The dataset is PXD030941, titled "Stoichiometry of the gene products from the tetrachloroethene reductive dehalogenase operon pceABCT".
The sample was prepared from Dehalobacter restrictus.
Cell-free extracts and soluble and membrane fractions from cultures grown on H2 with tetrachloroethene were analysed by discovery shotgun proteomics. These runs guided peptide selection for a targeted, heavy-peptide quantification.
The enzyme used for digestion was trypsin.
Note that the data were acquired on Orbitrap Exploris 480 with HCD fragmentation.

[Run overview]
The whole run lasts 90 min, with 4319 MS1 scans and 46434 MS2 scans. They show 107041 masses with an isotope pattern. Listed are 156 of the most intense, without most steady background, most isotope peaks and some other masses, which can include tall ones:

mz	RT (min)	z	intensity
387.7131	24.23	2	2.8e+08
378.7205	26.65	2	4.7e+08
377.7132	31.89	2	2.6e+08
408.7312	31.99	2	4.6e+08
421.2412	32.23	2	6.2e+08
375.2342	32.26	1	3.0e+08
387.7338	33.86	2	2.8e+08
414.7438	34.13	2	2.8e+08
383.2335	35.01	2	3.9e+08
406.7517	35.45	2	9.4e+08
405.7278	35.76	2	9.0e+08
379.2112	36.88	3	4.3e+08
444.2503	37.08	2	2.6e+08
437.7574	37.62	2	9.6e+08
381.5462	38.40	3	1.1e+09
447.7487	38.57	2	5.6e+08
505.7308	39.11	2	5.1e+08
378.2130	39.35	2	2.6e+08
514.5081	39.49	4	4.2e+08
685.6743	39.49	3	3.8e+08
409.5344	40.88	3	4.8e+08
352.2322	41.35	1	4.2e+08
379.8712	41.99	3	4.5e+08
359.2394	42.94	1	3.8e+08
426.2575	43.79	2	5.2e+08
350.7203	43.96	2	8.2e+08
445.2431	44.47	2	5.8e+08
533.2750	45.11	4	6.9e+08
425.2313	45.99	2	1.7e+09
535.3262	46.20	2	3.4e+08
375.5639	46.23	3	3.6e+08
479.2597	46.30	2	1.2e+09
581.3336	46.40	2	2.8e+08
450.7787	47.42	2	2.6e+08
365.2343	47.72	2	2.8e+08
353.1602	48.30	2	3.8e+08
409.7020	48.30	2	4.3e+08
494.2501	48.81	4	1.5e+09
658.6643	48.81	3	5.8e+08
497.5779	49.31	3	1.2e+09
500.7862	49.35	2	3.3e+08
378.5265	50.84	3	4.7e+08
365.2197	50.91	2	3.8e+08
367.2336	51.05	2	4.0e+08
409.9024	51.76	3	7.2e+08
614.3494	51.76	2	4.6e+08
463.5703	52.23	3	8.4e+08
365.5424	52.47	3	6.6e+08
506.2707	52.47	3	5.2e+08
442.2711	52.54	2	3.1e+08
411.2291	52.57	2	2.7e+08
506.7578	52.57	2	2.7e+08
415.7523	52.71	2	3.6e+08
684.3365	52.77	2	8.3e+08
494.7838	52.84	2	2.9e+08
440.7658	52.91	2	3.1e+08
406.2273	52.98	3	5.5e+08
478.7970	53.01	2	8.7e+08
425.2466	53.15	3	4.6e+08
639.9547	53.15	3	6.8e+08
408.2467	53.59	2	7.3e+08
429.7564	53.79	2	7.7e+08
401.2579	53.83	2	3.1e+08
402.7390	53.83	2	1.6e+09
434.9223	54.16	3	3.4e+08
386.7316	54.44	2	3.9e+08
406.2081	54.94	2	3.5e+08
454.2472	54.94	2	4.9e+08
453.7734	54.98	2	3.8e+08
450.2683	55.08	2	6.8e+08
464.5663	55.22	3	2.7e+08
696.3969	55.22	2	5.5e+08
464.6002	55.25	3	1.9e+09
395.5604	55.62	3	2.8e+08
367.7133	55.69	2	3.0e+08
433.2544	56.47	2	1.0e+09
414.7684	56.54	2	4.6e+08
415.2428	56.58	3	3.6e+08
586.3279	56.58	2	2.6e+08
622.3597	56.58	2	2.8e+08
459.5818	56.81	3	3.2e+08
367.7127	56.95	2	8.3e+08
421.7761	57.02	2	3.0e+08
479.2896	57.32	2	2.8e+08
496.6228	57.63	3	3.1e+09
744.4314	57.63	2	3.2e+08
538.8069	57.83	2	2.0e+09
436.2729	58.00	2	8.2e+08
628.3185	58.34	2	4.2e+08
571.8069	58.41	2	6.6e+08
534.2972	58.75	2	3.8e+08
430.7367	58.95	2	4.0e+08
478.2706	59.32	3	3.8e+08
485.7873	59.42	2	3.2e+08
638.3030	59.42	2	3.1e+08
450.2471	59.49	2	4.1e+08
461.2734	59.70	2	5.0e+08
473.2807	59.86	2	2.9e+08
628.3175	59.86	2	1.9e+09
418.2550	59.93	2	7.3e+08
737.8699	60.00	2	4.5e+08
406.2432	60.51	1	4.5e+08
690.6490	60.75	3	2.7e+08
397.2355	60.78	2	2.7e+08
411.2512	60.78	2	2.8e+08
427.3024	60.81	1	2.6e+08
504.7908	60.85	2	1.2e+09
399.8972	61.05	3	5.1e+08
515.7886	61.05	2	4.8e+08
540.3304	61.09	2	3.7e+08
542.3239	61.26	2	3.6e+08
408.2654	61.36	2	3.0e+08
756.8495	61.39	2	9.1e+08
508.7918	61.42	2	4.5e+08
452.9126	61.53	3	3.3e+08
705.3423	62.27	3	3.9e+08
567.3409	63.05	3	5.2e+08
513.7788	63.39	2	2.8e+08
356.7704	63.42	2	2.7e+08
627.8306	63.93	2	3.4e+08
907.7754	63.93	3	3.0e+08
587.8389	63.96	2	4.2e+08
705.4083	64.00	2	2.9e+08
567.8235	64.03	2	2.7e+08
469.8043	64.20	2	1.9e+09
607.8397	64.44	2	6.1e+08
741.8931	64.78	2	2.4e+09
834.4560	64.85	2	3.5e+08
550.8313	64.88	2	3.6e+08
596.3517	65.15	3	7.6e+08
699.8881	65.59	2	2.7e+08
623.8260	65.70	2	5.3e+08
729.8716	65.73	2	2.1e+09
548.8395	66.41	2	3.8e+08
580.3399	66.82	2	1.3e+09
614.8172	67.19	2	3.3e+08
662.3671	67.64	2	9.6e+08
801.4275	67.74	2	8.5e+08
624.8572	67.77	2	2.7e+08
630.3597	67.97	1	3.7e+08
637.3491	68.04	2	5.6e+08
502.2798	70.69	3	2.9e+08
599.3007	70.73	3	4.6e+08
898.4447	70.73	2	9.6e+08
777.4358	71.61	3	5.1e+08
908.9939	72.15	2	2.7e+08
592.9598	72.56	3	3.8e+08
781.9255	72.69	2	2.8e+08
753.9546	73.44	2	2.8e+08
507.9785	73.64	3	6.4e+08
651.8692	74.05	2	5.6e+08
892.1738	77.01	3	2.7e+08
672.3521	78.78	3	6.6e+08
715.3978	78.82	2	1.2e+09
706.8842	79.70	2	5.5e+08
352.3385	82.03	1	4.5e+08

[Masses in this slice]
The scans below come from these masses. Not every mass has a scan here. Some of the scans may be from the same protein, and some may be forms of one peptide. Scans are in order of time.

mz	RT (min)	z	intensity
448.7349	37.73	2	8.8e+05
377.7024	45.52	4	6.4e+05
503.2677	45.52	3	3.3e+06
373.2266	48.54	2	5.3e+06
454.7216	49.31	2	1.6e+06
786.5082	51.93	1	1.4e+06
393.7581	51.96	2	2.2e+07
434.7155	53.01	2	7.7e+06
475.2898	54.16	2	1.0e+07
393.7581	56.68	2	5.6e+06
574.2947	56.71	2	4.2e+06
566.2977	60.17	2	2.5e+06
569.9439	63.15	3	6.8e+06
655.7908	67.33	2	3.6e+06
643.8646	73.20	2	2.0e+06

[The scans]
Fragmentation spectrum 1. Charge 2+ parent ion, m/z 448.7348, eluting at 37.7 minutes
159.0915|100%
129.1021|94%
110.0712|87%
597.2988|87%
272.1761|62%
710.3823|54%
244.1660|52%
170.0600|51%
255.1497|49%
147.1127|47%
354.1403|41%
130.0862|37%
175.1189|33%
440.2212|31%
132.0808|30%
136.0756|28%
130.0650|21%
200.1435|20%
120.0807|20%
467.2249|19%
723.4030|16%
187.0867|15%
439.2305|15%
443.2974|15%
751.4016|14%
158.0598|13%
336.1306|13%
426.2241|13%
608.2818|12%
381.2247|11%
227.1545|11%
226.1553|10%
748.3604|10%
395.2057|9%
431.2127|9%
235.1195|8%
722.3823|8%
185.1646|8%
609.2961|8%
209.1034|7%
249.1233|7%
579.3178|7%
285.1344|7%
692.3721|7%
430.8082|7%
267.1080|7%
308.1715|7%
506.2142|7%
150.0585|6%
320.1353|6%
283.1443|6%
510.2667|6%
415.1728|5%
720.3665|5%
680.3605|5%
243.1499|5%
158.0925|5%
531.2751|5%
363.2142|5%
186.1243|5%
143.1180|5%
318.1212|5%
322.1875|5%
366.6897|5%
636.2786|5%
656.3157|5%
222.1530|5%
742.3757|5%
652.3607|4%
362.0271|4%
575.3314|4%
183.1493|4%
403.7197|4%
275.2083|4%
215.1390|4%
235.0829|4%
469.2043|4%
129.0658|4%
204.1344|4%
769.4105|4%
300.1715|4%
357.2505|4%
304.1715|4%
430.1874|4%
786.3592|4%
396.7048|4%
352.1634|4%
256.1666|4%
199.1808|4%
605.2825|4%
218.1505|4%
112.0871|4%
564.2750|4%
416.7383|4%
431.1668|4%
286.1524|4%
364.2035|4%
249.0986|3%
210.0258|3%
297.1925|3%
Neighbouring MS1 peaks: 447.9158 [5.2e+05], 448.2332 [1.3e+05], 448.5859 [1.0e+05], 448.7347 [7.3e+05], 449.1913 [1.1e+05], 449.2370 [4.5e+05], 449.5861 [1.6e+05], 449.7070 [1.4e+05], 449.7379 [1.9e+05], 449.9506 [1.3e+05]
Peptide candidates:
1. WLSEHPK: high, 99%
Source protein: Uncharacterized protein (GQ588_03740, A0A857DEW3)
Fragment assignments: immonium W 159.0915 | y1-H2O 129.1021 | immonium H 110.0712 | y5 597.2988 | a2 272.1761 | y6 710.3823 | y2 244.1660 | y1 147.1127 | int. SEH 354.1403 | y1-NH3 130.0862 | prec-NH3(2+) 440.2212 | int. LSEH 467.2249 | int. SEH-H2O 336.1306 | y3 381.2247 | y2-H2O 226.1553 | y6-H2O 692.3721 | y4 510.2667 | y3-H2O 363.2142 | b2 300.1715

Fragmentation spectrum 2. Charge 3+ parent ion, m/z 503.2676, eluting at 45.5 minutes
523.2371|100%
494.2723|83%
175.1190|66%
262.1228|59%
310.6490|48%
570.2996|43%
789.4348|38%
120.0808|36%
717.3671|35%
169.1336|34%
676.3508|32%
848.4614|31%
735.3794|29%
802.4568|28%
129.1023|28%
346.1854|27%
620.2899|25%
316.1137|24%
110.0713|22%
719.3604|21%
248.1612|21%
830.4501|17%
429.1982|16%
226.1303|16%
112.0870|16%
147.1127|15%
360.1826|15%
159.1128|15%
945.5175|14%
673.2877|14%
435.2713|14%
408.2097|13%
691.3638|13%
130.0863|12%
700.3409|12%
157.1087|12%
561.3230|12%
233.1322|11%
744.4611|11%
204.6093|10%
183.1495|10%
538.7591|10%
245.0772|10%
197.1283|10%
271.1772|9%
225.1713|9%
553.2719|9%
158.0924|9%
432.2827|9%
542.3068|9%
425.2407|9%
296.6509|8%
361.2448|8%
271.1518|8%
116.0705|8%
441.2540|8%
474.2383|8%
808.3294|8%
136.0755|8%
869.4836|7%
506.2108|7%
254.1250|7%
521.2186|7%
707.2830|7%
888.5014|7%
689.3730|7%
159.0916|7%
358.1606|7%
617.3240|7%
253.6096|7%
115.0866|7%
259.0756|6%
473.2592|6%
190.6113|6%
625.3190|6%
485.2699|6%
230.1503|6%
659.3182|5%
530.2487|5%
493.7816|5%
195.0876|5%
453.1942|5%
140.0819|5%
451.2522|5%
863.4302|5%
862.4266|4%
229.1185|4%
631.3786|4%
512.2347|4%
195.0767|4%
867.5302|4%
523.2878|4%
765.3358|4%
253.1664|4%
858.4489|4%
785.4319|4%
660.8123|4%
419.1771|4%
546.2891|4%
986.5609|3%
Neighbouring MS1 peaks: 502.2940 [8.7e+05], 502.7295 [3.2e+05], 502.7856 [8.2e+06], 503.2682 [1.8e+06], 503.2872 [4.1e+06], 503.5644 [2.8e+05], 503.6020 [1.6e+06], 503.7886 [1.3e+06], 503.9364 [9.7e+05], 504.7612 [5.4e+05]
Peptide candidates:
1. NRHDPVIDEALTK: high, 99%
Source protein: Uncharacterized protein (GQ588_03740, A0A857DEW3)
Fragment assignments: b4 523.2371 | b4(2+) 262.1228 | b5(2+) 310.6490 | y7 789.4348 | y6 676.3508 | y1-H2O 129.1023 | b5 620.2899 | int. DEA 316.1137 | immonium H 110.0713 | b6 719.3604 | y2 248.1612 | int. IDEA 429.1982 | immonium R-NH3 112.0870 | y1 147.1127 | b6(2+) 360.1826 | b3 408.2097 | a6 691.3638 | y1-NH3 130.0863 | y5 561.3230 | b3(2+) 204.6093 | b9(2+) 538.7591 | y4 432.2827 | int. DPVI 425.2407 | y3 361.2448 | b2 271.1518 | y2-NH3(2+) 116.0705 | b8(2+) 474.2383 | b4-NH3 506.2108 | b2-NH3 254.1250 | y8 888.5014 | int. IDE 358.1606 | b4-NH3(2+) 253.6096 | int. PVIDEA 625.3190 | y2-H2O 230.1503 | y6-NH3 659.3182 | b9-NH3(2+) 530.2487
Likely interfering peptide: RIGNEFIR (2+, m/z 502.79): y1 175.1190 | y3 435.2713 | b4 441.2540 | b5 570.2996 | b6 717.3671 | y6 735.3794 | b7 830.4501 | y7 848.4614

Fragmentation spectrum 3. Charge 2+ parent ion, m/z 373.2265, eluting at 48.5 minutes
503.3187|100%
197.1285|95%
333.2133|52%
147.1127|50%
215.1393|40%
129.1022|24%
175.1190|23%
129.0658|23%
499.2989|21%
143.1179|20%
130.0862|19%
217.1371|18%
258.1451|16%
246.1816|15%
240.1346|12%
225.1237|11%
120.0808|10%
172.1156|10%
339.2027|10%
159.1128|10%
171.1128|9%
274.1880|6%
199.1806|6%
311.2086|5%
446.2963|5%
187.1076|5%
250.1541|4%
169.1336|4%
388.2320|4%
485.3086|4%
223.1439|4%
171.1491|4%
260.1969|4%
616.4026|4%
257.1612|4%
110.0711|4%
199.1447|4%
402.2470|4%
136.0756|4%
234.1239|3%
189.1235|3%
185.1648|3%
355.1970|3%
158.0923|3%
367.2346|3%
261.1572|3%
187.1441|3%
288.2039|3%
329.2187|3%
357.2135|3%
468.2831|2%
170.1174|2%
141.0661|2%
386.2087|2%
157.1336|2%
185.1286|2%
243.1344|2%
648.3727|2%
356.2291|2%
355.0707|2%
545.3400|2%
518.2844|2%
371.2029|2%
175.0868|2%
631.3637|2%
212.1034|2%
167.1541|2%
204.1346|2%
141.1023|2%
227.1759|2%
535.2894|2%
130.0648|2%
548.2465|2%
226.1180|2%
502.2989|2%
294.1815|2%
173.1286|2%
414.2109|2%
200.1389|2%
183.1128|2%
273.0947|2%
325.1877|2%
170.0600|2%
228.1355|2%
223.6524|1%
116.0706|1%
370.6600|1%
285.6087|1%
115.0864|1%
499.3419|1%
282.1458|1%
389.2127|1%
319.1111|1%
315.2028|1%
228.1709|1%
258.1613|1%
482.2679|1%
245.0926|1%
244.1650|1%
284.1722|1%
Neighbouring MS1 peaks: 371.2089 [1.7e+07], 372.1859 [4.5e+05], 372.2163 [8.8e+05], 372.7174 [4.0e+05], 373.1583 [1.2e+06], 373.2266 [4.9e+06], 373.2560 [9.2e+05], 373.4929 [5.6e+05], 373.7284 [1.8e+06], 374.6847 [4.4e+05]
Peptide candidates:
1. EIGLSVK: high, 99%
Source protein: UPF0237 protein GQ588_01905 (GQ588_01905, A0A857DE32)
Fragment assignments: y5 503.3187 | y3 333.2133 | y1 147.1127 | a2 215.1393 | y1-H2O 129.1022 | y1-NH3 130.0862 | int. GLS 258.1451 | y2 246.1816 | int. GLS-H2O 240.1346 | b2-H2O 225.1237 | y4 446.2963 | y5-H2O 485.3086 | y6 616.4026 | int. GLSV 357.2135 | b2 243.1344 | y4(2+) 223.6524 | b3-H2O 282.1458 | y3-H2O 315.2028 | y2-H2O 228.1709

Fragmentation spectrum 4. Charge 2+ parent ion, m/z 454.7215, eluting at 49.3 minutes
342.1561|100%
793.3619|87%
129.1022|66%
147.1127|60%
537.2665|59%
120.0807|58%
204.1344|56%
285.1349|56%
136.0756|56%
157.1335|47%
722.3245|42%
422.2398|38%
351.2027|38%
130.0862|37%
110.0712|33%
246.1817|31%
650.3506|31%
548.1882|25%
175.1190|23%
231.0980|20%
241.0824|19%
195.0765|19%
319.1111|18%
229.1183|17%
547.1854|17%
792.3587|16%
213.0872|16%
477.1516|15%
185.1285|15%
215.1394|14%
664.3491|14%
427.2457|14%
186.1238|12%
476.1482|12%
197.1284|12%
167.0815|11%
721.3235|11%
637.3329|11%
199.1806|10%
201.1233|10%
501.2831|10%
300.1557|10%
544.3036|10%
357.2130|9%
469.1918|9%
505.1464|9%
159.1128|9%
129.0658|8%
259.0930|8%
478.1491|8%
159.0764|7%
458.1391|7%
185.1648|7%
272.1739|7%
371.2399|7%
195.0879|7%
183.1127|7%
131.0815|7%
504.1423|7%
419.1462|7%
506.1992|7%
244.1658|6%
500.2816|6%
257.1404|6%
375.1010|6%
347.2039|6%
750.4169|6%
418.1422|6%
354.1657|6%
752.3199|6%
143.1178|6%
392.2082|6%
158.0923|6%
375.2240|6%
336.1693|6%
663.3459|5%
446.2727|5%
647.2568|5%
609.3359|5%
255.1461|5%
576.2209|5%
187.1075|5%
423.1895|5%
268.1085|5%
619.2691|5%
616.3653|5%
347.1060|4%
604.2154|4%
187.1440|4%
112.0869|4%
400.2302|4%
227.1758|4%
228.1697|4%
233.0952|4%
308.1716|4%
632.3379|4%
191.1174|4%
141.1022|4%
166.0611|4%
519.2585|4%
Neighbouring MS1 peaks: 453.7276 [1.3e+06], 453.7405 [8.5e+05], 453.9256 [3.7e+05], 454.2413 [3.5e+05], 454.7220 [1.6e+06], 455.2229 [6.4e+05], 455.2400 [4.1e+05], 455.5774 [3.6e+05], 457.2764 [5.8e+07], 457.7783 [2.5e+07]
Peptide candidates:
1. EELDAFGK: high, 99%
Source protein: UPF0237 protein GQ588_01905 (GQ588_01905, A0A857DE32)
Fragment assignments: y1-H2O 129.1022 | y1 147.1127 | y5 537.2665 | immonium F 120.0807 | y2 204.1344 | y4 422.2398 | y3 351.2027 | y1-NH3 130.0862 | y6 650.3506 | a2 231.0980 | b2-H2O 241.0824 | y2-H2O 186.1238 | int. LDA 300.1557 | b4-H2O 469.1918 | b2 259.0930 | b3-H2O 354.1657 | y2-NH3 187.1075 | y6-H2O 632.3379 | y5-H2O 519.2585

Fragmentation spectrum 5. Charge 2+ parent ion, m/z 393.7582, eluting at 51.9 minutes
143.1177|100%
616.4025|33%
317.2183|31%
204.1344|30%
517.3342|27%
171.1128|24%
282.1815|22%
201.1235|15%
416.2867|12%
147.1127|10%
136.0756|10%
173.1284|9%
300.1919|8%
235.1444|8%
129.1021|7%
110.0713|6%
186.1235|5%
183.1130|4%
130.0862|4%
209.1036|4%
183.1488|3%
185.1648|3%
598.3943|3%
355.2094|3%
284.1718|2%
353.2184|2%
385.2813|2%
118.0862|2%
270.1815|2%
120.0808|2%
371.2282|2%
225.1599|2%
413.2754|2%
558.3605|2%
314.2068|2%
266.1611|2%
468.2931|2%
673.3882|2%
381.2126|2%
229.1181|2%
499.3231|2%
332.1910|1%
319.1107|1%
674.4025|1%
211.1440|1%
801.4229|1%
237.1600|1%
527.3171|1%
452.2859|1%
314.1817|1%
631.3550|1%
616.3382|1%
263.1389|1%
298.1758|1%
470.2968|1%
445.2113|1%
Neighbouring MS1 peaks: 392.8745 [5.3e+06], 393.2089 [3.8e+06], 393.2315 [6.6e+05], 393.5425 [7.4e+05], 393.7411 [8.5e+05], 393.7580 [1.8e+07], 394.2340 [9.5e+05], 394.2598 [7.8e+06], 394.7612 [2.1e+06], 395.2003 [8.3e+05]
Peptide candidates:
1. GIVTVIGK: high, 98%
Source protein: UPF0237 protein GQ588_01905 (GQ588_01905, A0A857DE32)
Fragment assignments: a2 143.1177 | y6 616.4025 | y3 317.2183 | y2 204.1344 | y5 517.3342 | b2 171.1128 | int. VT 201.1235 | y4 416.2867 | y1 147.1127 | int. VT-CO 173.1284 | y3-NH3 300.1919 | y1-H2O 129.1021 | y2-H2O 186.1235 | int. VT-H2O 183.1130 | y1-NH3 130.0862 | y6-H2O 598.3943 | b4-H2O 353.2184 | b3 270.1815 | b4 371.2282 | int. IVTV 413.2754 | int. IVT 314.2068 | y5-H2O 499.3231 | b5-H2O 452.2859 | b5 470.2968

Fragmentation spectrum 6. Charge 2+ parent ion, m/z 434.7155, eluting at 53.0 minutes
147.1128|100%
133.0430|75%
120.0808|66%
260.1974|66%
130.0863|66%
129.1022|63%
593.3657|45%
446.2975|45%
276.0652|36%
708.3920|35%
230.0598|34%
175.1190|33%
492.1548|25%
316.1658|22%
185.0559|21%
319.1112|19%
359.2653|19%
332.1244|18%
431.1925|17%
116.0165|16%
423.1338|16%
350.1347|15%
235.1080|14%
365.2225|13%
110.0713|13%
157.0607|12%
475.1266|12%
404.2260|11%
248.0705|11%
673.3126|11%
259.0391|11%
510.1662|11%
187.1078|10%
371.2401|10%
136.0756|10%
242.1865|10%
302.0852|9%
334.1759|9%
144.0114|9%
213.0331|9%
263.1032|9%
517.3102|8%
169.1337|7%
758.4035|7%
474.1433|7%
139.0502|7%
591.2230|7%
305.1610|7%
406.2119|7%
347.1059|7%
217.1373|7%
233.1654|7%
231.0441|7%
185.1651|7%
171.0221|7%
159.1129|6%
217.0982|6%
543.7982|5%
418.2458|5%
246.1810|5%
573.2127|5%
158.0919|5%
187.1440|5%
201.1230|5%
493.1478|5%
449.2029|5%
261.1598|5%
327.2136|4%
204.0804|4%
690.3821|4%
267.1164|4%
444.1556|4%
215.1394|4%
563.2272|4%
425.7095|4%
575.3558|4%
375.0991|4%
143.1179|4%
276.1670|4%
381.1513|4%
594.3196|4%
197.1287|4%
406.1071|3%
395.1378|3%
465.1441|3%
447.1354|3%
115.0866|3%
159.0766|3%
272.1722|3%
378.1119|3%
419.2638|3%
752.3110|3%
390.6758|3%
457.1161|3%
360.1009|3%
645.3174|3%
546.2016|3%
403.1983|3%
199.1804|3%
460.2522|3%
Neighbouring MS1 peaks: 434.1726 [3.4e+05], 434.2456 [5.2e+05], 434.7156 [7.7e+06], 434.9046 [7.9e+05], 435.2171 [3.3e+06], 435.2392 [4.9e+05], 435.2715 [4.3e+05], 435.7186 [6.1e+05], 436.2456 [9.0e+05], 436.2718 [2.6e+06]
Peptide candidates:
1. C[Carbamidomethyl]DFSVLK: high, 99%
Source protein: UPF0237 protein GQ588_01905 (GQ588_01905, A0A857DE32)
Fragment assignments: y1 147.1128 | a1 133.0430 | immonium F 120.0808 | y2 260.1974 | y1-NH3 130.0863 | y1-H2O 129.1022 | y5 593.3657 | y4 446.2975 | b2 276.0652 | y6 708.3920 | b4-H2O 492.1548 | int. FSV-H2O 316.1658 | y3 359.2653 | int. DFS-H2O 332.1244 | b3 423.1338 | int. DFS 350.1347 | int. FS 235.1080 | a2 248.0705 | b4 510.1662 | int. SV 187.1078 | y2-H2O 242.1865 | int. FSV 334.1759 | int. DF 263.1032 | b5-H2O 591.2230 | int. SV-CO 159.1129 | int. FS-H2O 217.0982 | int. DFSV 449.2029 | y6-H2O 690.3821 | y4-NH3(2+) 215.1394 | prec-H2O(2+) 425.7095 | y5-H2O 575.3558 | a3 395.1378

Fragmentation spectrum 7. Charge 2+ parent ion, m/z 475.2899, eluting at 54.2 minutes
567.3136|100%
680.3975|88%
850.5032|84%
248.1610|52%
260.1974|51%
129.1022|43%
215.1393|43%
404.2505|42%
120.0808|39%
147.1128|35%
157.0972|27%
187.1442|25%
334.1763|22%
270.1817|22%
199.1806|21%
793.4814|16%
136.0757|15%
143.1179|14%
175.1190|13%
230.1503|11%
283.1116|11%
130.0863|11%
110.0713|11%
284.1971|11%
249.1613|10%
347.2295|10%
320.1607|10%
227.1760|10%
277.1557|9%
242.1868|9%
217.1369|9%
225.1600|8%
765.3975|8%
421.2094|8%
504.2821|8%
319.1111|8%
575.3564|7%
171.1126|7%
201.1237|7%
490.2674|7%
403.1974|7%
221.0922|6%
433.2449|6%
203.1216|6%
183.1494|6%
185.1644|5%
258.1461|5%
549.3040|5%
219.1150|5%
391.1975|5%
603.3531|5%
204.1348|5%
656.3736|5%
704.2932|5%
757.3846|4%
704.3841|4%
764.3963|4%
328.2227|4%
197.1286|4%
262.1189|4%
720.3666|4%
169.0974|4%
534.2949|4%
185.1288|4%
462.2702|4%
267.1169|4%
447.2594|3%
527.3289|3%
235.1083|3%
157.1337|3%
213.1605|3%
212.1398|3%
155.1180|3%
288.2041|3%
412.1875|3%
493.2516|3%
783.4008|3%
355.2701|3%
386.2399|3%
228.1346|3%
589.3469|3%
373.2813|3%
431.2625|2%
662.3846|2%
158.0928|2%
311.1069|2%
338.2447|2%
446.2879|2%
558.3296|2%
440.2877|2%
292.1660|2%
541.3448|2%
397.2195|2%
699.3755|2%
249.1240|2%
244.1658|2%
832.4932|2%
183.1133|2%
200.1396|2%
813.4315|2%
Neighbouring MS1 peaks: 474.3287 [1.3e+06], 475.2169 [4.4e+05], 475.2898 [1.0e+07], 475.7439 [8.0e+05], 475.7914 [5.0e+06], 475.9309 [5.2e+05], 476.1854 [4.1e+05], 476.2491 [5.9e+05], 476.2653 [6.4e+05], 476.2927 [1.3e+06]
Peptide candidates:
1. VGIIYGVTK: high, 99%
Source protein: UPF0237 protein GQ588_01905 (GQ588_01905, A0A857DE32)
Fragment assignments: y5 567.3136 | y6 680.3975 | y8 850.5032 | y2 248.1610 | a2 129.1022 | y4 404.2505 | y1 147.1128 | b2 157.0972 | int. IYG 334.1763 | b3 270.1817 | int. II-CO 199.1806 | y7 793.4814 | immonium Y 136.0757 | int. GI-CO 143.1179 | y2-H2O 230.1503 | y1-NH3 130.0863 | int. GII 284.1971 | int. IY-CO 249.1613 | y3 347.2295 | int. YGV 320.1607 | int. II 227.1760 | int. IY 277.1557 | a3 242.1868 | int. YGVT 421.2094 | a6 575.3564 | int. GI 171.1126 | int. VT 201.1237 | int. YG 221.0922 | int. IYGV 433.2449 | int. GVT 258.1461 | y5-H2O 549.3040 | b6 603.3531 | int. GIIY 447.2594 | y4-H2O 386.2399 | y6-H2O 662.3846 | y8-H2O 832.4932 | int. VT-H2O 183.1133

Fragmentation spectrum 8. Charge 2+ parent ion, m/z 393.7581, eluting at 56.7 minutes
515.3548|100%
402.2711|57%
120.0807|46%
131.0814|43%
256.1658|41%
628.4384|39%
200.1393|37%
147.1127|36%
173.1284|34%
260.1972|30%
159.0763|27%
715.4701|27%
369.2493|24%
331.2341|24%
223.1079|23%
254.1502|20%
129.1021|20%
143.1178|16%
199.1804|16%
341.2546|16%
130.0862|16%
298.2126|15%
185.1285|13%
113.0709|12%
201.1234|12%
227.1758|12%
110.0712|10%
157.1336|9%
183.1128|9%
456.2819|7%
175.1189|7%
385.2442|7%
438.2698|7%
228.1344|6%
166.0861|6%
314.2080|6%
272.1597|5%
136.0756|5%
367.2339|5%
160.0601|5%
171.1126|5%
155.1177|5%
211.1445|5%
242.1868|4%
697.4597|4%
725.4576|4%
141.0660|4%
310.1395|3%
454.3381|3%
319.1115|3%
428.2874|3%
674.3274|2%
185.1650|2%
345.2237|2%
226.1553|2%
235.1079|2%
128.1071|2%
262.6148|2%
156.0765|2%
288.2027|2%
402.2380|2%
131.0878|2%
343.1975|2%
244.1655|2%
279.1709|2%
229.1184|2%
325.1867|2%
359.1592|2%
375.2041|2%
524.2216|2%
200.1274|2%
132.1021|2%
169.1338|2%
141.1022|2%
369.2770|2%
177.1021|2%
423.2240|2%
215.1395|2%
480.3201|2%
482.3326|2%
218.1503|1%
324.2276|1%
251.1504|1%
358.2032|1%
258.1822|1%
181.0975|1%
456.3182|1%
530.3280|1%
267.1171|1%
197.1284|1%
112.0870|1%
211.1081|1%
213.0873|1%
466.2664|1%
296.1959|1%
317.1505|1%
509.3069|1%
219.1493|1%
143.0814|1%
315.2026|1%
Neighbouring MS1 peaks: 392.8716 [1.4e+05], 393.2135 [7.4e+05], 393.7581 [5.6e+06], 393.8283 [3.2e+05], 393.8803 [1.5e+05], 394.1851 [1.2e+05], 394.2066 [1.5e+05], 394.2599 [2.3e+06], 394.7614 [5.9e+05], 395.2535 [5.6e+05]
Peptide candidates:
1. ASILAAIK: high, 99%
Source protein: NAD(P)H-dependent oxidoreductase subunit E (GQ588_12085, A0A857DL71)
Fragment assignments: y5 515.3548 | y4 402.2711 | a2 131.0814 | int. LAA 256.1658 | y6 628.4384 | y1 147.1127 | int. SI-CO 173.1284 | y2 260.1972 | b2 159.0763 | y7 715.4701 | int. ILAA 369.2493 | y3 331.2341 | b3-H2O 254.1502 | y1-H2O 129.1021 | int. IL-CO 199.1804 | y1-NH3 130.0862 | int. ILA 298.2126 | int. LA 185.1285 | int. SI 201.1234 | int. IL 227.1758 | int. LA-CO 157.1336 | int. SI-H2O 183.1128 | b5 456.2819 | b4 385.2442 | b5-H2O 438.2698 | y3-NH3 314.2080 | b3 272.1597 | b4-H2O 367.2339 | y2-H2O 242.1868 | y7-H2O 697.4597 | b2-H2O 141.0660 | a5 428.2874 | y1-NH3 isotope 131.0878 | a3 244.1655 | y5(2+) 258.1822 | b6-H2O 509.3069 | int. AA 143.0814

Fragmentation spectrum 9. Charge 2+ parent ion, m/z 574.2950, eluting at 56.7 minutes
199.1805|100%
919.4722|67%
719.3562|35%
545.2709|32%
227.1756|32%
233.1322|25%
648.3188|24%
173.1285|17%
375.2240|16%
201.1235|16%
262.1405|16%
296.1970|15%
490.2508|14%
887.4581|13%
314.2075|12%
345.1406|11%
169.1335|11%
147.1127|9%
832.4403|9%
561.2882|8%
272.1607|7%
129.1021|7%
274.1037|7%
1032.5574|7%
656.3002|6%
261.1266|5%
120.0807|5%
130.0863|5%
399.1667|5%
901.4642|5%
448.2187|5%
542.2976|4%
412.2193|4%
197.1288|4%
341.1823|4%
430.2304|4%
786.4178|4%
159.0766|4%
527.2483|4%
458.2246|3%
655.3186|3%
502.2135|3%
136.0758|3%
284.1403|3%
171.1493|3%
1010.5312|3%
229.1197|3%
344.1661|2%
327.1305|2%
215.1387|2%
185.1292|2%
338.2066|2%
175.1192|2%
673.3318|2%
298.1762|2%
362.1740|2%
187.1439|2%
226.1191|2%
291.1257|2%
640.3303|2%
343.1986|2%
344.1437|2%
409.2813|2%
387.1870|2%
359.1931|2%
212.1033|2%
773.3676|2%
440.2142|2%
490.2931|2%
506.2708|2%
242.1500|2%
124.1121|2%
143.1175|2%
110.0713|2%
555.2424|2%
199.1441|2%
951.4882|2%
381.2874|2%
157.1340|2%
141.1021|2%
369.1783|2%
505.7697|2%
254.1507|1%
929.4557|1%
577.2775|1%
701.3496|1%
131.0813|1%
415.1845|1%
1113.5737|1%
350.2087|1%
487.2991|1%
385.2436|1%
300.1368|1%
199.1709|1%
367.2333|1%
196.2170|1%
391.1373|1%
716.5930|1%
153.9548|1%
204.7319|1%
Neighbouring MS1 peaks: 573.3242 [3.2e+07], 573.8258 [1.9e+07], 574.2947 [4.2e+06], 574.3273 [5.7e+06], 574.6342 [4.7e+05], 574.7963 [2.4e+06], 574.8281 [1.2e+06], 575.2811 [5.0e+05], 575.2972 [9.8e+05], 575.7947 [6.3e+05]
Peptide candidates:
1. M[Oxidation]LTIQPWDK: low, 60%
2. M[Oxidation]ITIQPWDK: low, 40%
Mass alone cannot separate the I and L versions.
Fragment assignments (top candidate): y4 545.2709 | a2 233.1322 | y2 262.1405 | y7 887.4581 | y1 147.1127 | y1-H2O 129.1021 | y5-NH3 656.3002 | b2 261.1266 | y1-NH3 130.0863 | y3 448.2187 | prec-CH4SO(2+) 542.2976 | b2-CH4SO 197.1288 | y6 786.4178 | y5-H2O 655.3186 | b3-H2O 344.1661 | y5 673.3318 | b3-CH4SO 298.1762 | b3 362.1740
Likely interfering peptide: IISIASADLDK (2+, m/z 573.32): b2 227.1756 | b3 314.2075 | y3 375.2240 | y4 490.2508 | y5 561.2882 | y6 648.3188 | y7 719.3562 | y8 832.4403 | y9 919.4722 | y10 1032.5574

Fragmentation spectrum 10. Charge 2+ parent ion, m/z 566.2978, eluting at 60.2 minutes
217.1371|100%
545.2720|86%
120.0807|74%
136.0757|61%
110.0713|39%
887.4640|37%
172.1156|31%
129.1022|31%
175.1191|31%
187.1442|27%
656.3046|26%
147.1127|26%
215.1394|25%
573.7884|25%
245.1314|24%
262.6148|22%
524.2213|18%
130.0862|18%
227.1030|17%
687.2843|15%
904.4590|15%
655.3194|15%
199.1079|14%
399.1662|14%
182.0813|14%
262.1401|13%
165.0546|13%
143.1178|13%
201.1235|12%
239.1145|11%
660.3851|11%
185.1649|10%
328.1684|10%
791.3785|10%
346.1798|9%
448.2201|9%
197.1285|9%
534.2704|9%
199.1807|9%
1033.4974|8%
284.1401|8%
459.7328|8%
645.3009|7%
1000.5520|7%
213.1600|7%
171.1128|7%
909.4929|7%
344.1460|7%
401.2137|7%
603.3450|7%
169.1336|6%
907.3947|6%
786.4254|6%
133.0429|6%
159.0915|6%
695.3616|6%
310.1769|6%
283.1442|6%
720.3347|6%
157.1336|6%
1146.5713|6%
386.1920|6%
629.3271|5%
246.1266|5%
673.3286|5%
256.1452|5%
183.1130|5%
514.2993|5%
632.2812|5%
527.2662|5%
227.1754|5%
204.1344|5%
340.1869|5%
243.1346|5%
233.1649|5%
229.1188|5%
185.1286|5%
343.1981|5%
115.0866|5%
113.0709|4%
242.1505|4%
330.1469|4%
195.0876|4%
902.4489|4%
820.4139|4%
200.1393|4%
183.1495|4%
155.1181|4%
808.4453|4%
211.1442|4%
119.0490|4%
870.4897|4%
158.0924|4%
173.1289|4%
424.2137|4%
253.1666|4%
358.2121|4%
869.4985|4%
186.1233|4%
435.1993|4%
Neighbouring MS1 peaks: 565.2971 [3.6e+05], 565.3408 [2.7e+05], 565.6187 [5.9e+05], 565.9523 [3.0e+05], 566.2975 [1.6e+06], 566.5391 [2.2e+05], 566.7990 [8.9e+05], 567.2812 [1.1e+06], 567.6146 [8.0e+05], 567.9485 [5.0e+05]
Peptide candidates:
1. MLTIQPWDK: low, 60%
2. MITIQPWDK: low, 40%
Mass alone cannot separate the I and L versions.
Fragment assignments (top candidate): a2 217.1371 | y4 545.2720 | y7 887.4640 | y1-H2O 129.1022 | y5-NH3 656.3046 | y1 147.1127 | b2 245.1314 | y1-NH3 130.0862 | y5-H2O 655.3194 | int. PWD 399.1662 | y2 262.1401 | b3-H2O 328.1684 | b3 346.1798 | y3 448.2201 | y8 1000.5520 | immonium W 159.0915 | y5 673.3286 | y4-H2O 527.2662 | int. TIQ 343.1981

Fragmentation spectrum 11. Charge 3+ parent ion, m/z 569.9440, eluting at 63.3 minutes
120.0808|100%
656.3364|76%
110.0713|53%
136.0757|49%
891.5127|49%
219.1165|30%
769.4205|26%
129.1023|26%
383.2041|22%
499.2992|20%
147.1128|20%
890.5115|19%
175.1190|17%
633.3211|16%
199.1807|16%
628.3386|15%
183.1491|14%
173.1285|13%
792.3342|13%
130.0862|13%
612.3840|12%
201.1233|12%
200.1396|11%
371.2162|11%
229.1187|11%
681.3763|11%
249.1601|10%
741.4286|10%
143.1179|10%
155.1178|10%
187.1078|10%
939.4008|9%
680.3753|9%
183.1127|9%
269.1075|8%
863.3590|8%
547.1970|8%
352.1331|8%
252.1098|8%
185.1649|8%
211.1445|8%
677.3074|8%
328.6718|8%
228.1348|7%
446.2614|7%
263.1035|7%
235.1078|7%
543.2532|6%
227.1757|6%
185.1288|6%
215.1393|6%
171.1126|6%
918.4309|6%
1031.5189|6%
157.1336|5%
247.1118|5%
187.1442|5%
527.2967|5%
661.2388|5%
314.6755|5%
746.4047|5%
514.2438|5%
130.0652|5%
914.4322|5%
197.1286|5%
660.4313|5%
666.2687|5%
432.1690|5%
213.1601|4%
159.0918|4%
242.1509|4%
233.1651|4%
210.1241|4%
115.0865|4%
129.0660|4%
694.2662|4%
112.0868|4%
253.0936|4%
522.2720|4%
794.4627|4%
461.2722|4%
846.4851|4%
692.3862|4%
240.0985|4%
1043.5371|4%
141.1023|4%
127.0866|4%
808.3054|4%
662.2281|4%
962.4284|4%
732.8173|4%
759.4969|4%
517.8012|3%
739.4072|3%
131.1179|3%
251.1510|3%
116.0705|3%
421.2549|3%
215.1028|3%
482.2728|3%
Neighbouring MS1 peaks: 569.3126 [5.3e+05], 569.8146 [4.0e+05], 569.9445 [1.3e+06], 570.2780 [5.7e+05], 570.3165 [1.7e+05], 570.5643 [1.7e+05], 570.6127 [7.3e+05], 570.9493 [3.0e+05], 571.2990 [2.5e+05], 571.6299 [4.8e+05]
Peptide candidates:
1. IQREEIFDYMHNI: high, 99%
Source protein: UPF0237 protein GQ588_01905 (GQ588_01905, A0A857DE32)
Fragment assignments: immonium F 120.0808 | b5 656.3364 | immonium H 110.0713 | immonium Y 136.0757 | b6 769.4205 | y3 383.2041 | a4 499.2992 | a5 628.3386 | y6 792.3342 | y2-NH3 229.1187 | a6 741.4286 | y7 939.4008 | int. DYMH 547.1970 | y5 677.3074 | b5(2+) 328.6718 | y2-H2O 228.1348 | int. QREE 543.2532 | b8 1031.5189 | b4 527.2967 | y4 514.2438 | int. YMH 432.1690 | b2 242.1509 | immonium R-NH3 112.0868

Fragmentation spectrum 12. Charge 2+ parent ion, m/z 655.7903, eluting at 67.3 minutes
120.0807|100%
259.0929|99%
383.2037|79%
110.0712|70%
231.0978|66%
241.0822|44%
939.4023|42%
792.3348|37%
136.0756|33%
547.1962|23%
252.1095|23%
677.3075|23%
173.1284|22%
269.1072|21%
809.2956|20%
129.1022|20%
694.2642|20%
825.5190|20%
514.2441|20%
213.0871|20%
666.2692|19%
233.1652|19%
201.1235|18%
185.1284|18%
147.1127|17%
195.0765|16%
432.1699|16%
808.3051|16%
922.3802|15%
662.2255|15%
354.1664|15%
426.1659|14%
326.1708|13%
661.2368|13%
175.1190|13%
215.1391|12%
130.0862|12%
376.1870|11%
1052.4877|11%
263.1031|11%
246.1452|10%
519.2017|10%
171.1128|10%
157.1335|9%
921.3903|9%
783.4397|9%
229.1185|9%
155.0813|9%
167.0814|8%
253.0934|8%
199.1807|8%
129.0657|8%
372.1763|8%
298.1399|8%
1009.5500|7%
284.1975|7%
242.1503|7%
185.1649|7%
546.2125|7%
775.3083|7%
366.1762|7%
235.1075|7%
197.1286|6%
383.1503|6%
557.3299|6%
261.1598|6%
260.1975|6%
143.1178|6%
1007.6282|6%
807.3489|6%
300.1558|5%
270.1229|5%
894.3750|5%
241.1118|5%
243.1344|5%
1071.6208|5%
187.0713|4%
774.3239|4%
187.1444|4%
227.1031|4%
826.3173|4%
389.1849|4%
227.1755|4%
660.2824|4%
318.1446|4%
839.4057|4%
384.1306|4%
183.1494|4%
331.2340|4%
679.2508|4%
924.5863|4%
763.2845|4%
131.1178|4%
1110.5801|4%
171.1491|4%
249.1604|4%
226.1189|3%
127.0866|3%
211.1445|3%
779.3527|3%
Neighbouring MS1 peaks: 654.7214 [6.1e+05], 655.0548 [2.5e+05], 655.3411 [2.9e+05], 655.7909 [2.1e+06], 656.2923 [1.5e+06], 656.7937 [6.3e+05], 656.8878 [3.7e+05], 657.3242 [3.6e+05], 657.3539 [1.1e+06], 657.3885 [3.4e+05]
Against scan 11, the neutral mass is about 397.24 Da lighter. The peaks in common include that scan's y3, y4, y5, y6 and y7. Shifted by that mass: scan 11's b5 to 259.0929 (b2 here), b6 to 372.1763 (b3 here).
Peptide candidates:
1. EEIFDYMHNI: high, 99%
Source protein: UPF0237 protein GQ588_01905 (GQ588_01905, A0A857DE32)
Fragment assignments: immonium F 120.0807 | b2 259.0929 | y3 383.2037 | immonium H 110.0712 | a2 231.0978 | b2-H2O 241.0822 | y7 939.4023 | y6 792.3348 | immonium Y 136.0756 | int. DYMH 547.1962 | int. HN 252.1095 | y5 677.3075 | int. MH 269.1072 | y4 514.2441 | int. IF-CO 233.1652 | int. YMH 432.1699 | y7-NH3 922.3802 | b3-H2O 354.1664 | int. FDY 426.1659 | int. EI-CO 215.1391 | int. IFD 376.1870 | y8 1052.4877 | int. FD 263.1031 | y2 246.1452 | y7-H2O 921.3903 | y2-NH3 229.1185 | b3 372.1763 | int. YMHN 546.2125 | y6-NH3 775.3083 | y3-NH3 366.1762 | int. FD-CO 235.1075 | int. MHN 383.1503 | int. IF 261.1598 | int. MH-CO 241.1118 | int. EI 243.1344 | y6-H2O 774.3239 | y5-NH3 660.2824

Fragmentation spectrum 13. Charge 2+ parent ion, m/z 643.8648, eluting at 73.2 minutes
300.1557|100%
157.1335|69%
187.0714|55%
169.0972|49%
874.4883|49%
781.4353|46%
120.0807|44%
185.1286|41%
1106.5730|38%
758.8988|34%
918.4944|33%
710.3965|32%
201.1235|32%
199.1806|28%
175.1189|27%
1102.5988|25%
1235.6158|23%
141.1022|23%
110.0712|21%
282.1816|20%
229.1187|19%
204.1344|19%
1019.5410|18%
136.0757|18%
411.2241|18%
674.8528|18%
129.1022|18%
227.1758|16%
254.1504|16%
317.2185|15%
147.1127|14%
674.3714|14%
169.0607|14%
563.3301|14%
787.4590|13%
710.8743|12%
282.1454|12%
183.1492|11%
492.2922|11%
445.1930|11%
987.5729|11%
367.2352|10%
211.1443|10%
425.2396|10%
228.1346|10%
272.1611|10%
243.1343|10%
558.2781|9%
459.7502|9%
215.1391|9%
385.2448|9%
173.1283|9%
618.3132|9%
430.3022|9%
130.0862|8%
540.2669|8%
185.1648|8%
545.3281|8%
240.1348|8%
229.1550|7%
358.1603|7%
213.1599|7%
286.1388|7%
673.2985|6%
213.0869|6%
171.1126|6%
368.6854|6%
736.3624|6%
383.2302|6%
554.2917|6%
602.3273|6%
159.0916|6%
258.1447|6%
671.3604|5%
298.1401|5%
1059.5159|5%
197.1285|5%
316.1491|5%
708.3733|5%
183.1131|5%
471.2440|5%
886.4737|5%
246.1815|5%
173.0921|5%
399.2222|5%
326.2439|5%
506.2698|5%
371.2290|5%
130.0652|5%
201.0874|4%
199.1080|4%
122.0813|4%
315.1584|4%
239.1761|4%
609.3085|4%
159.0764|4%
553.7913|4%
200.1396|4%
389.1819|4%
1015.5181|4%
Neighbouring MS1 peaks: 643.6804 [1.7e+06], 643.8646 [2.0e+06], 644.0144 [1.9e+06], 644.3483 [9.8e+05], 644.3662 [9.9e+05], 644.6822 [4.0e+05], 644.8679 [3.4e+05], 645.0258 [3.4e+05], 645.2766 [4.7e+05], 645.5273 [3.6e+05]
Peptide candidates:
1. ALDISIEDLLGK: high, 99%
Source protein: Helix-turn-helix domain-containing protein (GQ588_00600, A0A857DEN8)
Fragment assignments: b3 300.1557 | a2 157.1335 | y8 874.4883 | b2 185.1286 | y10 1102.5988 | y2 204.1344 | y1-H2O 129.1022 | y3 317.2185 | y1 147.1127 | y6 674.3714 | y7 787.4590 | b3-H2O 282.1454 | int. SIED 445.1930 | y9 987.5729 | a3 272.1611 | y4 430.3022 | y1-NH3 130.0862 | y5 545.3281 | int. IED 358.1603 | int. DIS-H2O 298.1401 | int. DIS 316.1491 | int. IEDL 471.2440 | int. DLLG 399.2222
Likely interfering peptide: EGLIPALESTHAFAGLFR (3+, m/z 643.68): y1 175.1189 | b2 187.0714 | y4 492.2922 | y5 563.3301 | y6 710.3965 | y7 781.4353 | y8 918.4944 | y9 1019.5410 | y10 1106.5730 | y11 1235.6158

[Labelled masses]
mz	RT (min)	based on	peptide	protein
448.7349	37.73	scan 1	WLSEHPK	Uncharacterized protein (A0A857DEW3)
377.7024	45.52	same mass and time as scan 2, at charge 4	NRHDPVIDEALTK	Uncharacterized protein (A0A857DEW3)
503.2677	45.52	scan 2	NRHDPVIDEALTK	Uncharacterized protein (A0A857DEW3)
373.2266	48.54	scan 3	EIGLSVK	UPF0237 protein GQ588_01905 (A0A857DE32)
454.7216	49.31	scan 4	EELDAFGK	UPF0237 protein GQ588_01905 (A0A857DE32)
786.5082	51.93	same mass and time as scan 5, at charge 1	GIVTVIGK	UPF0237 protein GQ588_01905 (A0A857DE32)
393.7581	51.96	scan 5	GIVTVIGK	UPF0237 protein GQ588_01905 (A0A857DE32)
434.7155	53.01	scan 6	C[Carbamidomethyl]DFSVLK	UPF0237 protein GQ588_01905 (A0A857DE32)
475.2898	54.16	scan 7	VGIIYGVTK	UPF0237 protein GQ588_01905 (A0A857DE32)
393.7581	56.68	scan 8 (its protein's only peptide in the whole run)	ASILAAIK	NAD(P)H-dependent oxidoreductase subunit E (A0A857DL71) (rests on one peptide)
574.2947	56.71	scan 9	M[Oxidation]LTIQPWDK (I or L uncertain)	-
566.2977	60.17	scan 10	MLTIQPWDK (I or L uncertain)	-
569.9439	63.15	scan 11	IQREEIFDYMHNI	UPF0237 protein GQ588_01905 (A0A857DE32)
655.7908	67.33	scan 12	EEIFDYMHNI	UPF0237 protein GQ588_01905 (A0A857DE32)
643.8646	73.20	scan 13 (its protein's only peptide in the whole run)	ALDISIEDLLGK	Helix-turn-helix domain-containing protein (A0A857DEN8) (rests on one peptide)

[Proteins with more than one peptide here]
- Scans 1 and 2: 2 peptides of Uncharacterized protein (GQ588_03740, A0A857DEW3). These scans cover residues 19-25 and 65-77 of its 113 residues.
- Scans 3, 4, 5, 6, 7, 11 and 12: 7 peptides of UPF0237 protein GQ588_01905 (GQ588_01905, A0A857DE32). These scans cover residues 3-10, 13-21 and 55-89 of its 89 residues.